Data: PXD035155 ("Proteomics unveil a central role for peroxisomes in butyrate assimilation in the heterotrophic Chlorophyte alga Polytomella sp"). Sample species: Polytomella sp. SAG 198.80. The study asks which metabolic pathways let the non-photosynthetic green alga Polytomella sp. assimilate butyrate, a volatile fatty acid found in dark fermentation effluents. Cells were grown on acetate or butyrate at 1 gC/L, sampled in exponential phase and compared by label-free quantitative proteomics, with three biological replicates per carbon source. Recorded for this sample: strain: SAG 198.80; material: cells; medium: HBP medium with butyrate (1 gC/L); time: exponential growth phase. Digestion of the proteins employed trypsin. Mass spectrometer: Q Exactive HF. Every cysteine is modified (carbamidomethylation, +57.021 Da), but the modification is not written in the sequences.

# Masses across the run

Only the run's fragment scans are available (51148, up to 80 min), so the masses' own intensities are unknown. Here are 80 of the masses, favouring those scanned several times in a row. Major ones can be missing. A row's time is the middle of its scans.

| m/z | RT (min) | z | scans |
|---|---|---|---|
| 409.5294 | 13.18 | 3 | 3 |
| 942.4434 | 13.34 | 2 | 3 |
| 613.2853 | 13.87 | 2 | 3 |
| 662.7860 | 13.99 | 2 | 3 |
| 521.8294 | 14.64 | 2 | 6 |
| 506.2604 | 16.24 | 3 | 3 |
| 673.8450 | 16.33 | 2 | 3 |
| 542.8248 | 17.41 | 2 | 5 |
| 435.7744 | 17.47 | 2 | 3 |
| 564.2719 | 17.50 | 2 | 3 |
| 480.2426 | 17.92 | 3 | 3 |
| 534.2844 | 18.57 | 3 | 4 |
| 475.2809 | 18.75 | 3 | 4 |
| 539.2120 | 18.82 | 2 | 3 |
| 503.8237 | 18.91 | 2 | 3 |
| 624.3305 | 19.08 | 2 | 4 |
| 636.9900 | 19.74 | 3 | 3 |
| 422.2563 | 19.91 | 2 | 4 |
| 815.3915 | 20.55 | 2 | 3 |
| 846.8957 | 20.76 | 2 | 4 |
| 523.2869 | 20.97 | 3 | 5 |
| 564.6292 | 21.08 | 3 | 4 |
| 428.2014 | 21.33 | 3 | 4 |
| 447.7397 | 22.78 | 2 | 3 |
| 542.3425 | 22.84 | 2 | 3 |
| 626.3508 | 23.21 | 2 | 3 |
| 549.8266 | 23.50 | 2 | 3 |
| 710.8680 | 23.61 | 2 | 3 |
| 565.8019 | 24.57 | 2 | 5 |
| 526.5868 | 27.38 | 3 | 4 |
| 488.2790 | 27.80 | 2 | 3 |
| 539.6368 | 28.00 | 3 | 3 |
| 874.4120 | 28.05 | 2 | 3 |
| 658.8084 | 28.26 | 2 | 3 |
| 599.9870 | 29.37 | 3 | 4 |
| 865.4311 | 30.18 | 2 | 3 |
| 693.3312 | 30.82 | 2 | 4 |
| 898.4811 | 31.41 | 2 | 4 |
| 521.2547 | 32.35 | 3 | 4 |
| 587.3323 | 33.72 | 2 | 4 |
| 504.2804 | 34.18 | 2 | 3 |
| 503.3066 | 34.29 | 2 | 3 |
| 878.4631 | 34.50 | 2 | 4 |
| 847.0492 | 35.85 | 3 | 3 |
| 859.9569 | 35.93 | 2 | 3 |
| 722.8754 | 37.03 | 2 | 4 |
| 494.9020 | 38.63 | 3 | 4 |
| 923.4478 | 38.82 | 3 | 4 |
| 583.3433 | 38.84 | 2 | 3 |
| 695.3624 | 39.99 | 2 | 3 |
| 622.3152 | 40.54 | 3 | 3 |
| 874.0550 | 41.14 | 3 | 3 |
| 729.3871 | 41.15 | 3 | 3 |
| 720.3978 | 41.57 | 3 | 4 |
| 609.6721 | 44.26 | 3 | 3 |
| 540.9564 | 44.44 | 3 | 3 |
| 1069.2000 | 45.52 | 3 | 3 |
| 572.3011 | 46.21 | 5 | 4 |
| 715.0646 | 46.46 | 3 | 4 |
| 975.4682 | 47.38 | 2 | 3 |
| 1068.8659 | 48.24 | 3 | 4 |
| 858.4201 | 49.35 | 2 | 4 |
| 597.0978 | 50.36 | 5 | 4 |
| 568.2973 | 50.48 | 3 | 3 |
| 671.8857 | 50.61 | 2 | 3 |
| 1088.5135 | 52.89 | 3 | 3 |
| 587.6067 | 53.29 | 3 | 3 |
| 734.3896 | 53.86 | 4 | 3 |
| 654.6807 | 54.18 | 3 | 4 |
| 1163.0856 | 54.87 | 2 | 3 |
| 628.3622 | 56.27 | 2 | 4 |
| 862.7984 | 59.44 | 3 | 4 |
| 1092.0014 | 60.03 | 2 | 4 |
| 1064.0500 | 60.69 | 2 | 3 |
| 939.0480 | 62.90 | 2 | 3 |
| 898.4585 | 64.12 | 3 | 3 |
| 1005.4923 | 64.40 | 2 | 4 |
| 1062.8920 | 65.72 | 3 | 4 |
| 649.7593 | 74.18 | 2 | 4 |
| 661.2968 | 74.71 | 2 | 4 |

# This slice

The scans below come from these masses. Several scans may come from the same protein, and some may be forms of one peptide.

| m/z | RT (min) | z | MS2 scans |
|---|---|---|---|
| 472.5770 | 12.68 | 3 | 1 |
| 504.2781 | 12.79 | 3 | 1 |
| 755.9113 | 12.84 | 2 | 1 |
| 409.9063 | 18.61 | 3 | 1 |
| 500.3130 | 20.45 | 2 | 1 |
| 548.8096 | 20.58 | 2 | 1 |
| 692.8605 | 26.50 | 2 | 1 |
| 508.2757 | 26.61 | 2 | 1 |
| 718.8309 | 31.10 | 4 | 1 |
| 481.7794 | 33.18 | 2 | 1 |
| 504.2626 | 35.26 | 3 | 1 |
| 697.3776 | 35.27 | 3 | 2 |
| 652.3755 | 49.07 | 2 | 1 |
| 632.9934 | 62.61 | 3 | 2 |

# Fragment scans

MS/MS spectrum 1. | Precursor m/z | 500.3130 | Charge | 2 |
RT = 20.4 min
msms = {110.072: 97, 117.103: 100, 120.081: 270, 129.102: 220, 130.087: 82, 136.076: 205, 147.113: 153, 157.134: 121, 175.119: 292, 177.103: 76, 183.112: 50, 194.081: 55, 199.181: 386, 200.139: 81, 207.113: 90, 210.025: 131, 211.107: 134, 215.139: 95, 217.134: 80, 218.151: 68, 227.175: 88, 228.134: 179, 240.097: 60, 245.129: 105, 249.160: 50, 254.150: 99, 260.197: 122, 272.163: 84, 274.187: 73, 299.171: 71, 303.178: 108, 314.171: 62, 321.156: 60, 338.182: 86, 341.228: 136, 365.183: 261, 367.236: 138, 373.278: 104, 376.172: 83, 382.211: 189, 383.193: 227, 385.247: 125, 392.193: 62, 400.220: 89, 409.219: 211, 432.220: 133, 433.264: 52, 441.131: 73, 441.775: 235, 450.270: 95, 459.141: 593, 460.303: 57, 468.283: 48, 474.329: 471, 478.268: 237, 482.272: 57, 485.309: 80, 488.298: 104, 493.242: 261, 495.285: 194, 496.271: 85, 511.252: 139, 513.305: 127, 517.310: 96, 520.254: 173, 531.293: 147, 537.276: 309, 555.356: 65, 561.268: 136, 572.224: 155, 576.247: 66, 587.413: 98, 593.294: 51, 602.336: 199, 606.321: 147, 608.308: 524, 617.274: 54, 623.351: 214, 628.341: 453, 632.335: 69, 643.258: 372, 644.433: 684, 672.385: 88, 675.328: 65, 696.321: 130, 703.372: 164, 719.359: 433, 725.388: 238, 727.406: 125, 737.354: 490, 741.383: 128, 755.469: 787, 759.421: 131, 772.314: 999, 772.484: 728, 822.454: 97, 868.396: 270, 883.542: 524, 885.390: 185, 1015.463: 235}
Rank 1: VQQGITLIK
Estimated confidence: 99%
Also possible: none
Protein: Anaphase-promoting complex subunit 4 WD40 domain-containing protein (PPAR00522_LOCUS19662, A0A7S0VRF7, Polytomella parva)
Identified fragments: 755.469: y7-NH3 | 644.433: y6 | 474.329: y4 | 441.775: y8-H2O++ | 129.102: y1-H2O | 228.134: b2 | 147.113: y1 | 211.107: b2-NH3 | 385.247: internal GITL | 260.197: y2 | 373.278: y3 | 587.413: y5 | 400.220: internal QGIT | 338.182: b3-H2O | 130.087: y1-NH3 | 200.139: a2 | 299.171: internal QGI

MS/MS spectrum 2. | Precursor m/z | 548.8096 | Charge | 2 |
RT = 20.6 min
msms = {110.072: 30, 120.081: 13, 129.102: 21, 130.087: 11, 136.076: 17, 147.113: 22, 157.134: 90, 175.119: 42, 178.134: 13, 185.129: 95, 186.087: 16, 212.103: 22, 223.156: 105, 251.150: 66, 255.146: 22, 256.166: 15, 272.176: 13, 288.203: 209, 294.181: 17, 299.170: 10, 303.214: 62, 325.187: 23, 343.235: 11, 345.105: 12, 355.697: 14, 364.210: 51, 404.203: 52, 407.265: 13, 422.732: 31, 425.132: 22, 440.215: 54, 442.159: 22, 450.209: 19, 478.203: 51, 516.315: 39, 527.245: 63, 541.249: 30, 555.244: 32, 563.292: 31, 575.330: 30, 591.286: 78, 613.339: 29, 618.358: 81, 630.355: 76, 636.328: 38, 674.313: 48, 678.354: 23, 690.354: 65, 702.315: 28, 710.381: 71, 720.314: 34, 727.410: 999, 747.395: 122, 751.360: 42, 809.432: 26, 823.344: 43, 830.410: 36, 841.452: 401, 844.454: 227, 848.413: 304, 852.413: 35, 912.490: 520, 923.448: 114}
Rank 1: ALANPNLDIR
Estimated confidence: 99%
Also possible: none
Protein: Clathrin/coatomer adaptor adaptin-like N-terminal domain-containing protein (PPAR00522_LOCUS16771, A0A7S0VJ97, Polytomella parva)
Identified fragments: 727.410: y6 | 912.490: y8 | 841.452: y7 | 288.203: y2 | 185.129: b2 | 157.134: a2 | 630.355: y5 | 710.381: y6-NH3 | 440.215: internal PNLD | 364.210: y6++ | 175.119: y1 | 516.315: y4 | 563.292: b6-H2O | 325.187: internal PNL | 212.103: internal NP | 186.087: internal AN | 256.166: b3 | 355.697: y6-NH3++ | 299.170: internal LAN
Probable co-eluting peptide: DPQHIVLPESLDKR/3 at m/z 549.63, with 303.214: y2 | 478.203: b4 | 591.286: b5 | 618.358: y5 | 690.354: b6 | 747.395: y6 | 844.454: y7

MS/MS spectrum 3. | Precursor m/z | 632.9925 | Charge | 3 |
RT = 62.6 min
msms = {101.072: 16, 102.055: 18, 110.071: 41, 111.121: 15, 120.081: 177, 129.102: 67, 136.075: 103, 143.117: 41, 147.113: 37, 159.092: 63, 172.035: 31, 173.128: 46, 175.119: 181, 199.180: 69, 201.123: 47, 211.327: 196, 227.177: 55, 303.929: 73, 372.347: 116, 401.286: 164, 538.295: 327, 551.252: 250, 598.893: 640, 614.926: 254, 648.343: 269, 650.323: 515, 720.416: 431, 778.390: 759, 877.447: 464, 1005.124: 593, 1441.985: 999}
Rank 1: GGAHVEVLQEVMMDILR
Estimated confidence: 90%
Also possible: none
Protein: Clathrin/coatomer adaptor adaptin-like N-terminal domain-containing protein (PPAR00522_LOCUS16771, A0A7S0VJ97, Polytomella parva)
Identified fragments: 778.390: y6 | 650.323: b7 | 877.447: y7 | 551.252: b6 | 175.119: y1 | 401.286: y3 | 110.071: imm. H | 102.055: imm. E | 101.072: imm. Q

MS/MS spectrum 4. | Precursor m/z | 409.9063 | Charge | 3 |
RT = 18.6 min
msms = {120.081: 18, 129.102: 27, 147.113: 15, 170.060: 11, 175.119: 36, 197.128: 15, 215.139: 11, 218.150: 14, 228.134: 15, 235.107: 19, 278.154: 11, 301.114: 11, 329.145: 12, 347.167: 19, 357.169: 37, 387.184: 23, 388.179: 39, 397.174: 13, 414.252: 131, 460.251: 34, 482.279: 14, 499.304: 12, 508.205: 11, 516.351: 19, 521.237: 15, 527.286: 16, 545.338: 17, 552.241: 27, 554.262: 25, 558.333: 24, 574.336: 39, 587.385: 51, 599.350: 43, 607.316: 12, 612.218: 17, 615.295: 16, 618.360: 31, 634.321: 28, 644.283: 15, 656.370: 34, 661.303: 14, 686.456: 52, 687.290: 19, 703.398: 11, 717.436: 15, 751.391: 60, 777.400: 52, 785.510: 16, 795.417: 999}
Rank 1: NVNDVVAQLKK
Estimated confidence: 90%
Also possible: none
Protein: Clathrin/coatomer adaptor adaptin-like N-terminal domain-containing protein (PPAR00522_LOCUS16771, A0A7S0VJ97, Polytomella parva)
Identified fragments: 686.456: y6 | 587.385: y5 | 129.102: y1-H2O | 516.351: y4 | 147.113: y1

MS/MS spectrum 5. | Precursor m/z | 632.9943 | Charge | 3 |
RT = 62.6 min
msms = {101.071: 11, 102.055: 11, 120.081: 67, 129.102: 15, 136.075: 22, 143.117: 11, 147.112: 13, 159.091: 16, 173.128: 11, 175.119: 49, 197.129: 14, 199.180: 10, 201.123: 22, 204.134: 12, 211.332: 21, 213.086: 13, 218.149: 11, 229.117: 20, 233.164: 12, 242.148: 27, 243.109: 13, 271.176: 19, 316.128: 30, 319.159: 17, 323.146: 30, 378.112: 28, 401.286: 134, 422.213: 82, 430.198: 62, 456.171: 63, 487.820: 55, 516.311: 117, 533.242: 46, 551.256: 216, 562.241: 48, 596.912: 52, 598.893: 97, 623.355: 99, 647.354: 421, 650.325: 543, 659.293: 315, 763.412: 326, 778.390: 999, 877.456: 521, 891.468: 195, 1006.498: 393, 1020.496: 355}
Same precursor as scan 3 and at about the same time. The peaks in common include scan 3's b6, b7, y1, y3, y6 and y7.
Rank 1: GGAHVEVLQEVMMDILR
Estimated confidence: 99%
Also possible: none
Protein: Clathrin/coatomer adaptor adaptin-like N-terminal domain-containing protein (PPAR00522_LOCUS16771, A0A7S0VJ97, Polytomella parva)
Identified fragments: 778.390: y6 | 650.325: b7 | 877.456: y7 | 647.354: y5 | 1006.498: y8 | 1020.496: b10 | 763.412: b8 | 551.256: b6 | 891.468: b9 | 401.286: y3 | 516.311: y4 | 422.213: b5 | 175.119: y1 | 533.242: b6-H2O | 323.146: b4 | 378.112: internal MMD | 242.148: internal LQ | 201.123: internal VE-CO | 229.117: internal VE | 271.176: y2-NH3 | 101.071: imm. Q | 102.055: imm. E

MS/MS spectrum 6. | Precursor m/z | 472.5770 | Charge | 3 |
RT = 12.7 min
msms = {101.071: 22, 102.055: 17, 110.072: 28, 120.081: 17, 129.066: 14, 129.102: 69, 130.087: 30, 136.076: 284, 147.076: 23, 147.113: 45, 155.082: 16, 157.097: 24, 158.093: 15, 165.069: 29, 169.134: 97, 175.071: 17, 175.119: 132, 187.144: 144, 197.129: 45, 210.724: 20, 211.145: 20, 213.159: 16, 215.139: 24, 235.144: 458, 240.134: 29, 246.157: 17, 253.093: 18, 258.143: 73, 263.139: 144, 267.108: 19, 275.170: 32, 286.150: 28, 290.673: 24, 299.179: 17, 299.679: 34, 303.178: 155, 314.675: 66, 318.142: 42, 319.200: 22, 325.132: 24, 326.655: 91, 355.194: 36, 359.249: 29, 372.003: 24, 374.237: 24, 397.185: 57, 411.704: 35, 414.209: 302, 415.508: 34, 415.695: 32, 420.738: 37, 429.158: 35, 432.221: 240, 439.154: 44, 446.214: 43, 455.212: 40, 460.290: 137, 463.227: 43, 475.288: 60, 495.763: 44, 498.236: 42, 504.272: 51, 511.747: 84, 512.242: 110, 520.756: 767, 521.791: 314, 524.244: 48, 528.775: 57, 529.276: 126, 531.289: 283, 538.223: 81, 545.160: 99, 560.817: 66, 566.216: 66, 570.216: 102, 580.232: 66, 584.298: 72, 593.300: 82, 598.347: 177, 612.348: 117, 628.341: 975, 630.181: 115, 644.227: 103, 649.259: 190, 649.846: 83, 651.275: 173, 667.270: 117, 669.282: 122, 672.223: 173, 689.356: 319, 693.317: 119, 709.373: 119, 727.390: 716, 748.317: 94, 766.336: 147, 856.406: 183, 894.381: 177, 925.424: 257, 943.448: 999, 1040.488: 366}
Rank 1: YVLPSEDHTVQK
Estimated confidence: 99%
Also possible: none
Protein: Clathrin/coatomer adaptor adaptin-like N-terminal domain-containing protein (PPAR00522_LOCUS16771, A0A7S0VJ97, Polytomella parva)
Identified fragments: 943.448: y8 | 520.756: y9++ | 235.144: a2 | 1040.488: y9 | 689.356: b6 | 136.076: imm. Y | 925.424: y8-H2O | 856.406: y7 | 263.139: b2 | 709.373: y6-H2O | 612.348: y5 | 667.270: internal PSEDHT | 512.242: y9-NH3++ | 511.747: y9-H2O++ | 258.143: y2-NH3 | 129.102: y1-H2O | 475.288: y4 | 147.113: y1 | 463.227: y8-H2O++ | 429.158: internal PSED | 275.170: y2 | 130.087: y1-NH3 | 110.072: imm. H | 374.237: y3 | 101.071: imm. Q | 102.055: imm. E

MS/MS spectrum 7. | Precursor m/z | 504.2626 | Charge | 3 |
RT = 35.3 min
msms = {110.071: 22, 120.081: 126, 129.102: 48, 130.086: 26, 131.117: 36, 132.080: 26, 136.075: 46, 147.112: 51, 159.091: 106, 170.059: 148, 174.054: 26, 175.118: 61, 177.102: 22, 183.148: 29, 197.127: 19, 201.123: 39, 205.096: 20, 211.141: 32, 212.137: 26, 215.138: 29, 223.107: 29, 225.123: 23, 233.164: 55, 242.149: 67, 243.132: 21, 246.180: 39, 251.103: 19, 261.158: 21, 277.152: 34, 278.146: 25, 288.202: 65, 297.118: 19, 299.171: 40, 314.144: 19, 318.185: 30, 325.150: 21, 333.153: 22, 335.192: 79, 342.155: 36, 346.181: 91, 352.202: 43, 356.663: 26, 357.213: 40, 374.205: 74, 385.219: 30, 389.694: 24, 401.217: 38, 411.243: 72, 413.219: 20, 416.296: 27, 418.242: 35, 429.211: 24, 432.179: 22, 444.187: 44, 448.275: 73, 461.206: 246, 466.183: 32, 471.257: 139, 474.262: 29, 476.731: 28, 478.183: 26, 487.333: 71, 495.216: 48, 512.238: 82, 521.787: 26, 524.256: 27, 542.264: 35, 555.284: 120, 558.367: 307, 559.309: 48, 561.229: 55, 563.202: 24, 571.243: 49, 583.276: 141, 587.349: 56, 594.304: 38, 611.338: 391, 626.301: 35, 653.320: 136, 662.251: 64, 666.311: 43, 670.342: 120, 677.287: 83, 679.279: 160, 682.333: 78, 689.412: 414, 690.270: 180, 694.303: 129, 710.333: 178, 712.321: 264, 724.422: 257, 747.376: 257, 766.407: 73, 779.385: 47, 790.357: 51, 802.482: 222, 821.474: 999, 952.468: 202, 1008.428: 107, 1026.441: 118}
Rank 1: TISATFDSTIADIR
Estimated confidence: 50%
Also possible: something unlisted, probability 50%
Protein: C1q domain-containing protein (PPAR00522_LOCUS432, A0A7S0Y9C0, Polytomella parva), if the peptide is right
Identified fragments: 120.081: imm. F | 288.202: y2 | 175.118: y1 | 587.349: y5 | 385.219: y3-H2O | 215.138: b2 | 197.127: b2-H2O

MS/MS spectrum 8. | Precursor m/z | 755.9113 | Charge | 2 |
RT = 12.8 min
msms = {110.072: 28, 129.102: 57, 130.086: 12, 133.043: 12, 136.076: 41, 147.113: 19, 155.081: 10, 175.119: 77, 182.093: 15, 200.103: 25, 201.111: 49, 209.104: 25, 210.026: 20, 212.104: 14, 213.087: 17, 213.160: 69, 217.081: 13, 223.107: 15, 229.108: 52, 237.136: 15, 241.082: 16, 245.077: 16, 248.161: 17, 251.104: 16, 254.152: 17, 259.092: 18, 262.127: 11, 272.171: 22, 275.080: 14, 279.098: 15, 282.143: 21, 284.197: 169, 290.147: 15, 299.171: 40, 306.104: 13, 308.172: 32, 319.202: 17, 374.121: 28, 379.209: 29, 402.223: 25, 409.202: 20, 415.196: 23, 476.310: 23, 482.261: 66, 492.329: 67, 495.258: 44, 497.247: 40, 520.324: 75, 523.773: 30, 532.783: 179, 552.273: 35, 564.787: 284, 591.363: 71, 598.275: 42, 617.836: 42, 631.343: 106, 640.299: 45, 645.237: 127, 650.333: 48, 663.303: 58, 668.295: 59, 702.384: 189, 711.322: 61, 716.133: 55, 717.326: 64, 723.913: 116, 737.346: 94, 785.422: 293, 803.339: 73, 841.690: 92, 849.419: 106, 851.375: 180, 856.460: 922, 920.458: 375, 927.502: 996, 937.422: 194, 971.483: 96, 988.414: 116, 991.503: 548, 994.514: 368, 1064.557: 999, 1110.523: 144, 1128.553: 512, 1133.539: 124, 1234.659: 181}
Rank 1: VIAVHAAM[Oxidation]AGGTGLAR
Estimated confidence: 99%
Also possible: none
Protein: 1-deoxy-D-xylulose-5-phosphate synthase (PPAR00522_LOCUS18701, A0A7S0YPI9, Polytomella parva)
Identified fragments: 1064.557: y12-CH4SO | 927.502: y11-CH4SO | 856.460: y10-CH4SO | 991.503: y11 | 1128.553: y12 | 920.458: y10 | 994.514: b11 | 785.422: y9-CH4SO | 564.787: y12++ | 702.384: y8 | 1234.659: y14-CH4SO | 532.783: y12-CH4SO++ | 284.197: b3 | 723.913: precursor-CH4SO++ | 631.343: y7 | 849.419: y9 | 175.119: y1 | 520.324: b5 | 591.363: b6 | 213.160: b2 | 492.329: a5 | 308.172: internal AVH | 379.209: internal AVHA | 110.072: imm. H

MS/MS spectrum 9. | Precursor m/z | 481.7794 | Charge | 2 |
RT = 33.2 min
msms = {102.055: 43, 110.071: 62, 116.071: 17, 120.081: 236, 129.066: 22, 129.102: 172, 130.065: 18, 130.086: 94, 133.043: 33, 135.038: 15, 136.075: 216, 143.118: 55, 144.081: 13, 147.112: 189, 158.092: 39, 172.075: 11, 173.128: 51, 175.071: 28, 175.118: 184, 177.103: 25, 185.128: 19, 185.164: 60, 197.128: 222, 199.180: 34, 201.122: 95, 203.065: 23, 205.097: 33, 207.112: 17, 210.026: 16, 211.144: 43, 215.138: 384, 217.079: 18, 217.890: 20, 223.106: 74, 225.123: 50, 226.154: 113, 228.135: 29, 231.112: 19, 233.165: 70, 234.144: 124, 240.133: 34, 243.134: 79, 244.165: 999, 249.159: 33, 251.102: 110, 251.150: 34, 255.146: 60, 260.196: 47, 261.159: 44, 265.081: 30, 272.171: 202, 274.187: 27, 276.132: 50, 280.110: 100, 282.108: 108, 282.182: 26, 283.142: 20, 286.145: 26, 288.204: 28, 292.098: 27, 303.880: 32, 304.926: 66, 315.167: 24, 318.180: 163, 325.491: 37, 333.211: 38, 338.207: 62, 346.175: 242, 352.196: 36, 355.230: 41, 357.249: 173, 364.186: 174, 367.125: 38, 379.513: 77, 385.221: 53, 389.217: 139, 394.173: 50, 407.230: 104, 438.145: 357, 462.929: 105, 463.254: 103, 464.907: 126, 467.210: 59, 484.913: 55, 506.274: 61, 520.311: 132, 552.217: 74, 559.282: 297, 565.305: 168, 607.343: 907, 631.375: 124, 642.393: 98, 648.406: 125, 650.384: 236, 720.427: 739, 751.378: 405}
Rank 1: ELLSYLPK
Estimated confidence: 99%
Also possible: none
Protein: Uncharacterized protein (PPAR00522_LOCUS22275, A0A7S0VQ52, Polytomella parva)
Identified fragments: 244.165: y2 | 607.343: y5 | 720.427: y6 | 215.138: a2 | 346.175: internal LSY-H2O | 136.075: imm. Y | 147.112: y1 | 364.186: internal LSY | 357.249: y3 | 129.102: y1-H2O | 520.311: y4 | 226.154: y2-H2O | 130.086: y1-NH3 | 243.134: b2 | 338.207: b3-H2O | 225.123: b2-H2O | 102.055: a1

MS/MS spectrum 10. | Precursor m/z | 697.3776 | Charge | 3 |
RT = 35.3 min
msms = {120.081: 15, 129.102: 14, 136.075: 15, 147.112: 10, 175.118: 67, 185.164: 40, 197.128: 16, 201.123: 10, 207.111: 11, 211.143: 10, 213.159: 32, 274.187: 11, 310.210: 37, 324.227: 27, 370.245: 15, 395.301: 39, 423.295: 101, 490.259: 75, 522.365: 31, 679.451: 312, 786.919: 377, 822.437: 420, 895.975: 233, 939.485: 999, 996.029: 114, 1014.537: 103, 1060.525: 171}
Rank 1: VLSFAGSLVRPGVTTDSIDR
Estimated confidence: 90%
Also possible: none
Protein: Methionine aminopeptidase (PPAR00522_LOCUS17650, A0A6U0Y245, Polytomella parva)
Identified fragments: 939.485: y18++ | 822.437: y16++ | 786.919: y15++ | 895.975: y17++ | 1060.525: y10 | 996.029: y19++ | 490.259: y4 | 175.118: y1 | 185.164: a2 | 213.159: b2 | 120.081: imm. F | 201.123: internal LS

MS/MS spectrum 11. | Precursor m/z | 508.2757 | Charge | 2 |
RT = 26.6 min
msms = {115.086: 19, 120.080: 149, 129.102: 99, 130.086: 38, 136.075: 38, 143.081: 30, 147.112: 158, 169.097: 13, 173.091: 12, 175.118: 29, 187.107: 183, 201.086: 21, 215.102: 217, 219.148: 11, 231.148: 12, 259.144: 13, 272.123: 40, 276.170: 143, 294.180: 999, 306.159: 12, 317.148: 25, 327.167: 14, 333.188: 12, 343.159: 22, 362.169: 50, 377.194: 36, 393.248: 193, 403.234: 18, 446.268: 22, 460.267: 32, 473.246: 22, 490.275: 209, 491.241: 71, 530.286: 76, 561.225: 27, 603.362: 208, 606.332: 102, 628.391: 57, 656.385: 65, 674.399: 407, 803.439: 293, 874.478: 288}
Rank 1: unknown

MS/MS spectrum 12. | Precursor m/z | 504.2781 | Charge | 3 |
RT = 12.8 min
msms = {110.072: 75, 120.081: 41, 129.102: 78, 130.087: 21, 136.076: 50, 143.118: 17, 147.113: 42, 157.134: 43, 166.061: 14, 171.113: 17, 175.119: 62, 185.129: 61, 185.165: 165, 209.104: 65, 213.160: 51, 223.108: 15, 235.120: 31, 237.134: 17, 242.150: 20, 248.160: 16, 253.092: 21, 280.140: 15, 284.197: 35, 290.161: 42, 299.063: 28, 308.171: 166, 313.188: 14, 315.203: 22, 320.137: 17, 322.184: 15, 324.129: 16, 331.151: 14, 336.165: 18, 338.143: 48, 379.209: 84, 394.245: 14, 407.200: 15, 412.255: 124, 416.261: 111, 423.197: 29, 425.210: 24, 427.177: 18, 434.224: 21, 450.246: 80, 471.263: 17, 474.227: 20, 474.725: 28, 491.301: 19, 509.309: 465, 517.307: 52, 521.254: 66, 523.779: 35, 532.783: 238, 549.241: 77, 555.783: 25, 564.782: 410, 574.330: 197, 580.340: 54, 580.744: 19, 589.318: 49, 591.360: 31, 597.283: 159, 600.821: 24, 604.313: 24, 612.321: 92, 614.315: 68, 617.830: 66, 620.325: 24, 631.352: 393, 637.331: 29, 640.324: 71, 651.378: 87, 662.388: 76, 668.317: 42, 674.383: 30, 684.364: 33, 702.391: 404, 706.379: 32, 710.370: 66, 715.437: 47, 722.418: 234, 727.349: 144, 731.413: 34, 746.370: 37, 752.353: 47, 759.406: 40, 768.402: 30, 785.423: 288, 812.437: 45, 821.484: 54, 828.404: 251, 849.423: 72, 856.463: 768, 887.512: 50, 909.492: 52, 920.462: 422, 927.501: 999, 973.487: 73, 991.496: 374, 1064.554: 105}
The same neutral mass as scan 8, in a different charge state and at about the same time. The peaks in common include scan 8's b6, y1, y7, y8, y9, y10, y11 and y12++.
Rank 1: VIAVHAAM[Oxidation]AGGTGLAR
Estimated confidence: 99%
Also possible: none
Protein: 1-deoxy-D-xylulose-5-phosphate synthase (PPAR00522_LOCUS18701, A0A7S0YPI9, Polytomella parva)
Identified fragments: 927.501: y11-CH4SO | 856.463: y10-CH4SO | 920.462: y10 | 564.782: y12++ | 702.391: y8 | 631.352: y7 | 991.496: y11 | 785.423: y9-CH4SO | 532.783: y12-CH4SO++ | 574.330: y6 | 308.171: internal AVH | 185.165: a2 | 416.261: y4 | 1064.554: y12-CH4SO | 379.209: internal AVHA | 110.072: imm. H | 973.487: y11-H2O | 849.423: y9 | 614.315: y13++ | 175.119: y1 | 517.307: y5 | 213.160: b2 | 284.197: b3 | 706.379: y15++ | 591.360: b6 | 242.150: internal GLA | 427.177: internal HAAM[Oxidation] | 280.140: internal HAA

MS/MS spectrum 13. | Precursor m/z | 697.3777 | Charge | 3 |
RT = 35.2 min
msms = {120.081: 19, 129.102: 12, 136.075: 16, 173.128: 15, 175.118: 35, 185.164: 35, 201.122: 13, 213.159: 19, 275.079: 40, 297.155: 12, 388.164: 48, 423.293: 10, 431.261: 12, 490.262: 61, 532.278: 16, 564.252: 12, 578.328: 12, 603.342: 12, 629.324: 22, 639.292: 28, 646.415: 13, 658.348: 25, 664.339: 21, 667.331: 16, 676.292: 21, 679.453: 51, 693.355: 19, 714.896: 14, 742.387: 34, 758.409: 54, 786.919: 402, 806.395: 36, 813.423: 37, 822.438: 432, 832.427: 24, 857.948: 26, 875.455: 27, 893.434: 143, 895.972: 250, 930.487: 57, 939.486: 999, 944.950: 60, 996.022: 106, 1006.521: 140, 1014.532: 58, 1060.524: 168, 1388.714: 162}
The same precursor as scan 10 and at about the same time. Shared peaks include that scan's y1, y4, y10, y15++, y16++, y17++, y18++ and y19++.
Rank 1: VLSFAGSLVRPGVTTDSIDR
Estimated confidence: 99%
Also possible: none
Protein: Methionine aminopeptidase (PPAR00522_LOCUS17650, A0A6U0Y245, Polytomella parva)
Identified fragments: 939.486: y18++ | 822.438: y16++ | 786.919: y15++ | 895.972: y17++ | 1060.524: y10 | 996.022: y19++ | 490.262: y4 | 930.487: y18-H2O++ | 758.409: y14++ | 175.118: y1 | 185.164: a2 | 658.348: y12++ | 120.081: imm. F | 213.159: b2 | 173.128: internal LS-CO | 714.896: y13++ | 201.122: internal LS

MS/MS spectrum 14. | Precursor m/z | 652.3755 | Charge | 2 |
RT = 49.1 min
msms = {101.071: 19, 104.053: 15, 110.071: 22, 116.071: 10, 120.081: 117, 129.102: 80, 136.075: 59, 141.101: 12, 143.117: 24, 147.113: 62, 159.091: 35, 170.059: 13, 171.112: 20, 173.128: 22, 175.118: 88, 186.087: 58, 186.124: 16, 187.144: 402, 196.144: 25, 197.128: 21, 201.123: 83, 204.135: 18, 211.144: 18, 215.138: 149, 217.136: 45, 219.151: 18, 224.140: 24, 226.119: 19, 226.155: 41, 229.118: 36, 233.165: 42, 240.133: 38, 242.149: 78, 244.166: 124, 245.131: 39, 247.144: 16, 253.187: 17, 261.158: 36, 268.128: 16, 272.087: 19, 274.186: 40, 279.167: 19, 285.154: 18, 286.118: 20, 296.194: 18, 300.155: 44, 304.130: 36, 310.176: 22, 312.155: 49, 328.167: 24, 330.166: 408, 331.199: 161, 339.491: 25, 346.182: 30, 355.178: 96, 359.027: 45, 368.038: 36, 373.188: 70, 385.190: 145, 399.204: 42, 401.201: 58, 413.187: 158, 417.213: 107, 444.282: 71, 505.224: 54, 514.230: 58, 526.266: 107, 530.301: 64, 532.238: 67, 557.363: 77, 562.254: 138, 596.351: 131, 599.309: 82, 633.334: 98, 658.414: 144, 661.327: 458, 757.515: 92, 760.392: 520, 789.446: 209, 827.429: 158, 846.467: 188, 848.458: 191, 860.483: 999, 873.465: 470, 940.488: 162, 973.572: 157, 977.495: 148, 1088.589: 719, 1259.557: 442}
Rank 1: TLDIAMTLLSPK as its M+1 isotope
Estimated confidence: 99%
Also possible: none
Protein: Clathrin/coatomer adaptor adaptin-like N-terminal domain-containing protein (PPAR00522_LOCUS16771, A0A7S0VJ97, Polytomella parva)
Identified fragments: 860.483: y8 | 1088.589: y10 | 330.166: b3 | 187.144: a2 | 789.446: y7 | 331.199: y3 | 973.572: y9 | 215.138: b2 | 658.414: y6 | 244.166: y2 | 417.213: internal IAMT | 129.102: y1-H2O | 557.363: y5 | 444.282: y4 | 147.113: y1 | 312.155: b3-H2O | 300.155: internal DIA | 226.155: y2-H2O | 304.130: internal AMT | 346.182: internal MTL | 328.167: internal MTL-H2O | 197.128: b2-H2O | 104.053: imm. M

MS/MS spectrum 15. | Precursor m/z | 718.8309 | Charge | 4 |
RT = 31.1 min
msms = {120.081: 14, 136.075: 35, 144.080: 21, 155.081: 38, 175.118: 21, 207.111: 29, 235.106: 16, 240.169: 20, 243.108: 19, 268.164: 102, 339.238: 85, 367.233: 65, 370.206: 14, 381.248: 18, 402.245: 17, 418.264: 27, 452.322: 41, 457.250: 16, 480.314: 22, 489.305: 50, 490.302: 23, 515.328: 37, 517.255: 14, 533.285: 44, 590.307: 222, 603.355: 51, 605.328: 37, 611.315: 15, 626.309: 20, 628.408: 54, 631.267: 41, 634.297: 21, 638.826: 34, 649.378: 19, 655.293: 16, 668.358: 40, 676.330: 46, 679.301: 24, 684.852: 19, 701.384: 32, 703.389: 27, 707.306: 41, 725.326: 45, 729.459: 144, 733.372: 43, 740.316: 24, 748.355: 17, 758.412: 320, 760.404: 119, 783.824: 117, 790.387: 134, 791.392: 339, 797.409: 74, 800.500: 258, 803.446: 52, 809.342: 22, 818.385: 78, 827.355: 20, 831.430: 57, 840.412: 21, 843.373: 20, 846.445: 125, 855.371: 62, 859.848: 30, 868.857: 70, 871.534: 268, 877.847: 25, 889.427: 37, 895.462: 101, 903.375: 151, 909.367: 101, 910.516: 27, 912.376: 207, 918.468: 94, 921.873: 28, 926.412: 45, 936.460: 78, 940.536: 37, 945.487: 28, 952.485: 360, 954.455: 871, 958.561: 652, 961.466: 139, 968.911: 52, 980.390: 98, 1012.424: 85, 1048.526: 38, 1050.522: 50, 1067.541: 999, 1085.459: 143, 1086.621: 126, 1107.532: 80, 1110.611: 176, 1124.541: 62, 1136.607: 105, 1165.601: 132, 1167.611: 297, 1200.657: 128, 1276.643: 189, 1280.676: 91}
Rank 1: REESEYDAFGTGHSSTSISAGLGMAVGR
Estimated confidence: 90%
Also possible: none
Protein: 1-deoxy-D-xylulose-5-phosphate synthase (PPAR00522_LOCUS18701, A0A7S0YPI9, Polytomella parva)
Identified fragments: 590.307: y6 | 912.376: b17-H2O++ | 1085.459: b21++ | 760.404: y8 | 783.824: b14++ | 909.367: b7 | 980.390: b8 | 918.468: y10 | 1012.424: b19-H2O++ | 868.857: b16-H2O++ | 968.911: b18-H2O++ | 533.285: y5 | 631.267: b5 | 136.075: imm. Y | 703.389: y7 | 740.316: b13++ | 175.118: y1 | 402.245: y4 | 120.081: imm. F
Probable co-eluting peptide: AYNQSAATLNLLR/2 at m/z 717.89, with 235.106: b2 | 515.328: y4 | 628.408: y5 | 729.459: y6 | 800.500: y7 | 871.534: y8 | 958.561: y9 | 1086.621: y10

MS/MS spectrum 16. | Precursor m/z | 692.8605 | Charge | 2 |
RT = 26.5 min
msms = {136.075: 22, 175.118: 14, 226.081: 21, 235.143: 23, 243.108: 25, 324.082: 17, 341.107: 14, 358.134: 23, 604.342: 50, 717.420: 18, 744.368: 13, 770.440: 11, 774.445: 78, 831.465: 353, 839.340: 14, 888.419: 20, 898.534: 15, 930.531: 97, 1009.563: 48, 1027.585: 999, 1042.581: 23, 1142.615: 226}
Rank 1: NQDPVGGLSSALAR
Estimated confidence: 99%
Also possible: none
Protein: 1-deoxy-D-xylulose-5-phosphate synthase (PPAR00522_LOCUS18701, A0A7S0YPI9, Polytomella parva)
Identified fragments: 1027.585: y11 | 831.465: y9 | 1142.615: y12 | 930.531: y10 | 774.445: y8 | 604.342: y6 | 243.108: b2 | 358.134: b3 | 226.081: b2-NH3 | 717.420: y7 | 341.107: b3-NH3 | 175.118: y1

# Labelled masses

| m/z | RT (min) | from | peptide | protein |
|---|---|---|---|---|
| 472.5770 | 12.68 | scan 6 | YVLPSEDHTVQK | Clathrin/coatomer adaptor adaptin-like N-terminal domain-containing protein (A0A7S0VJ97) |
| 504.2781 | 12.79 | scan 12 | VIAVHAAM[Oxidation]AGGTGLAR | 1-deoxy-D-xylulose-5-phosphate synthase (A0A7S0YPI9) |
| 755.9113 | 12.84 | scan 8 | VIAVHAAM[Oxidation]AGGTGLAR | 1-deoxy-D-xylulose-5-phosphate synthase (A0A7S0YPI9) |
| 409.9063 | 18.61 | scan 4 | NVNDVVAQLKK | Clathrin/coatomer adaptor adaptin-like N-terminal domain-containing protein (A0A7S0VJ97) |
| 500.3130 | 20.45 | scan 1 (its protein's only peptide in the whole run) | VQQGITLIK | Anaphase-promoting complex subunit 4 WD40 domain-containing protein (A0A7S0VRF7) (rests on one peptide) |
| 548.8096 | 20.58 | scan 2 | ALANPNLDIR | Clathrin/coatomer adaptor adaptin-like N-terminal domain-containing protein (A0A7S0VJ97) |
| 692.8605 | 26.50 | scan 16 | NQDPVGGLSSALAR | 1-deoxy-D-xylulose-5-phosphate synthase (A0A7S0YPI9) |
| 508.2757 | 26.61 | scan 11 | unassigned | - |
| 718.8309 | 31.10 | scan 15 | REESEYDAFGTGHSSTSISAGLGMAVGR | 1-deoxy-D-xylulose-5-phosphate synthase (A0A7S0YPI9) |
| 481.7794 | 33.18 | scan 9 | ELLSYLPK | Uncharacterized protein (A0A7S0VQ52) |
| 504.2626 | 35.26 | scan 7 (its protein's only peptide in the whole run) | TISATFDSTIADIR (uncertain) | C1q domain-containing protein (A0A7S0Y9C0), if the peptide is right (rests on one peptide) |
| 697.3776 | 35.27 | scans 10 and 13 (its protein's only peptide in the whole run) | VLSFAGSLVRPGVTTDSIDR | Methionine aminopeptidase (A0A6U0Y245) (rests on one peptide) |
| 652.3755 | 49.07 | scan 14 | TLDIAMTLLSPK as its M+1 isotope | Clathrin/coatomer adaptor adaptin-like N-terminal domain-containing protein (A0A7S0VJ97) |
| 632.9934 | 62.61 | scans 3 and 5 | GGAHVEVLQEVMMDILR | Clathrin/coatomer adaptor adaptin-like N-terminal domain-containing protein (A0A7S0VJ97) |

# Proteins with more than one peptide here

- Scans 2, 3, 4, 5, 6 and 14: 5 peptides of Clathrin/coatomer adaptor adaptin-like N-terminal domain-containing protein (PPAR00522_LOCUS16771, A0A7S0VJ97, Polytomella parva). These scans cover residues 63-74, 312-338 and 341-363 of its 501 residues.
- Scans 8, 12, 15 and 16: 3 peptides of 1-deoxy-D-xylulose-5-phosphate synthase (PPAR00522_LOCUS18701, A0A7S0YPI9, Polytomella parva). These scans cover residues 229-256, 313-326 and 472-487 of its 777 residues.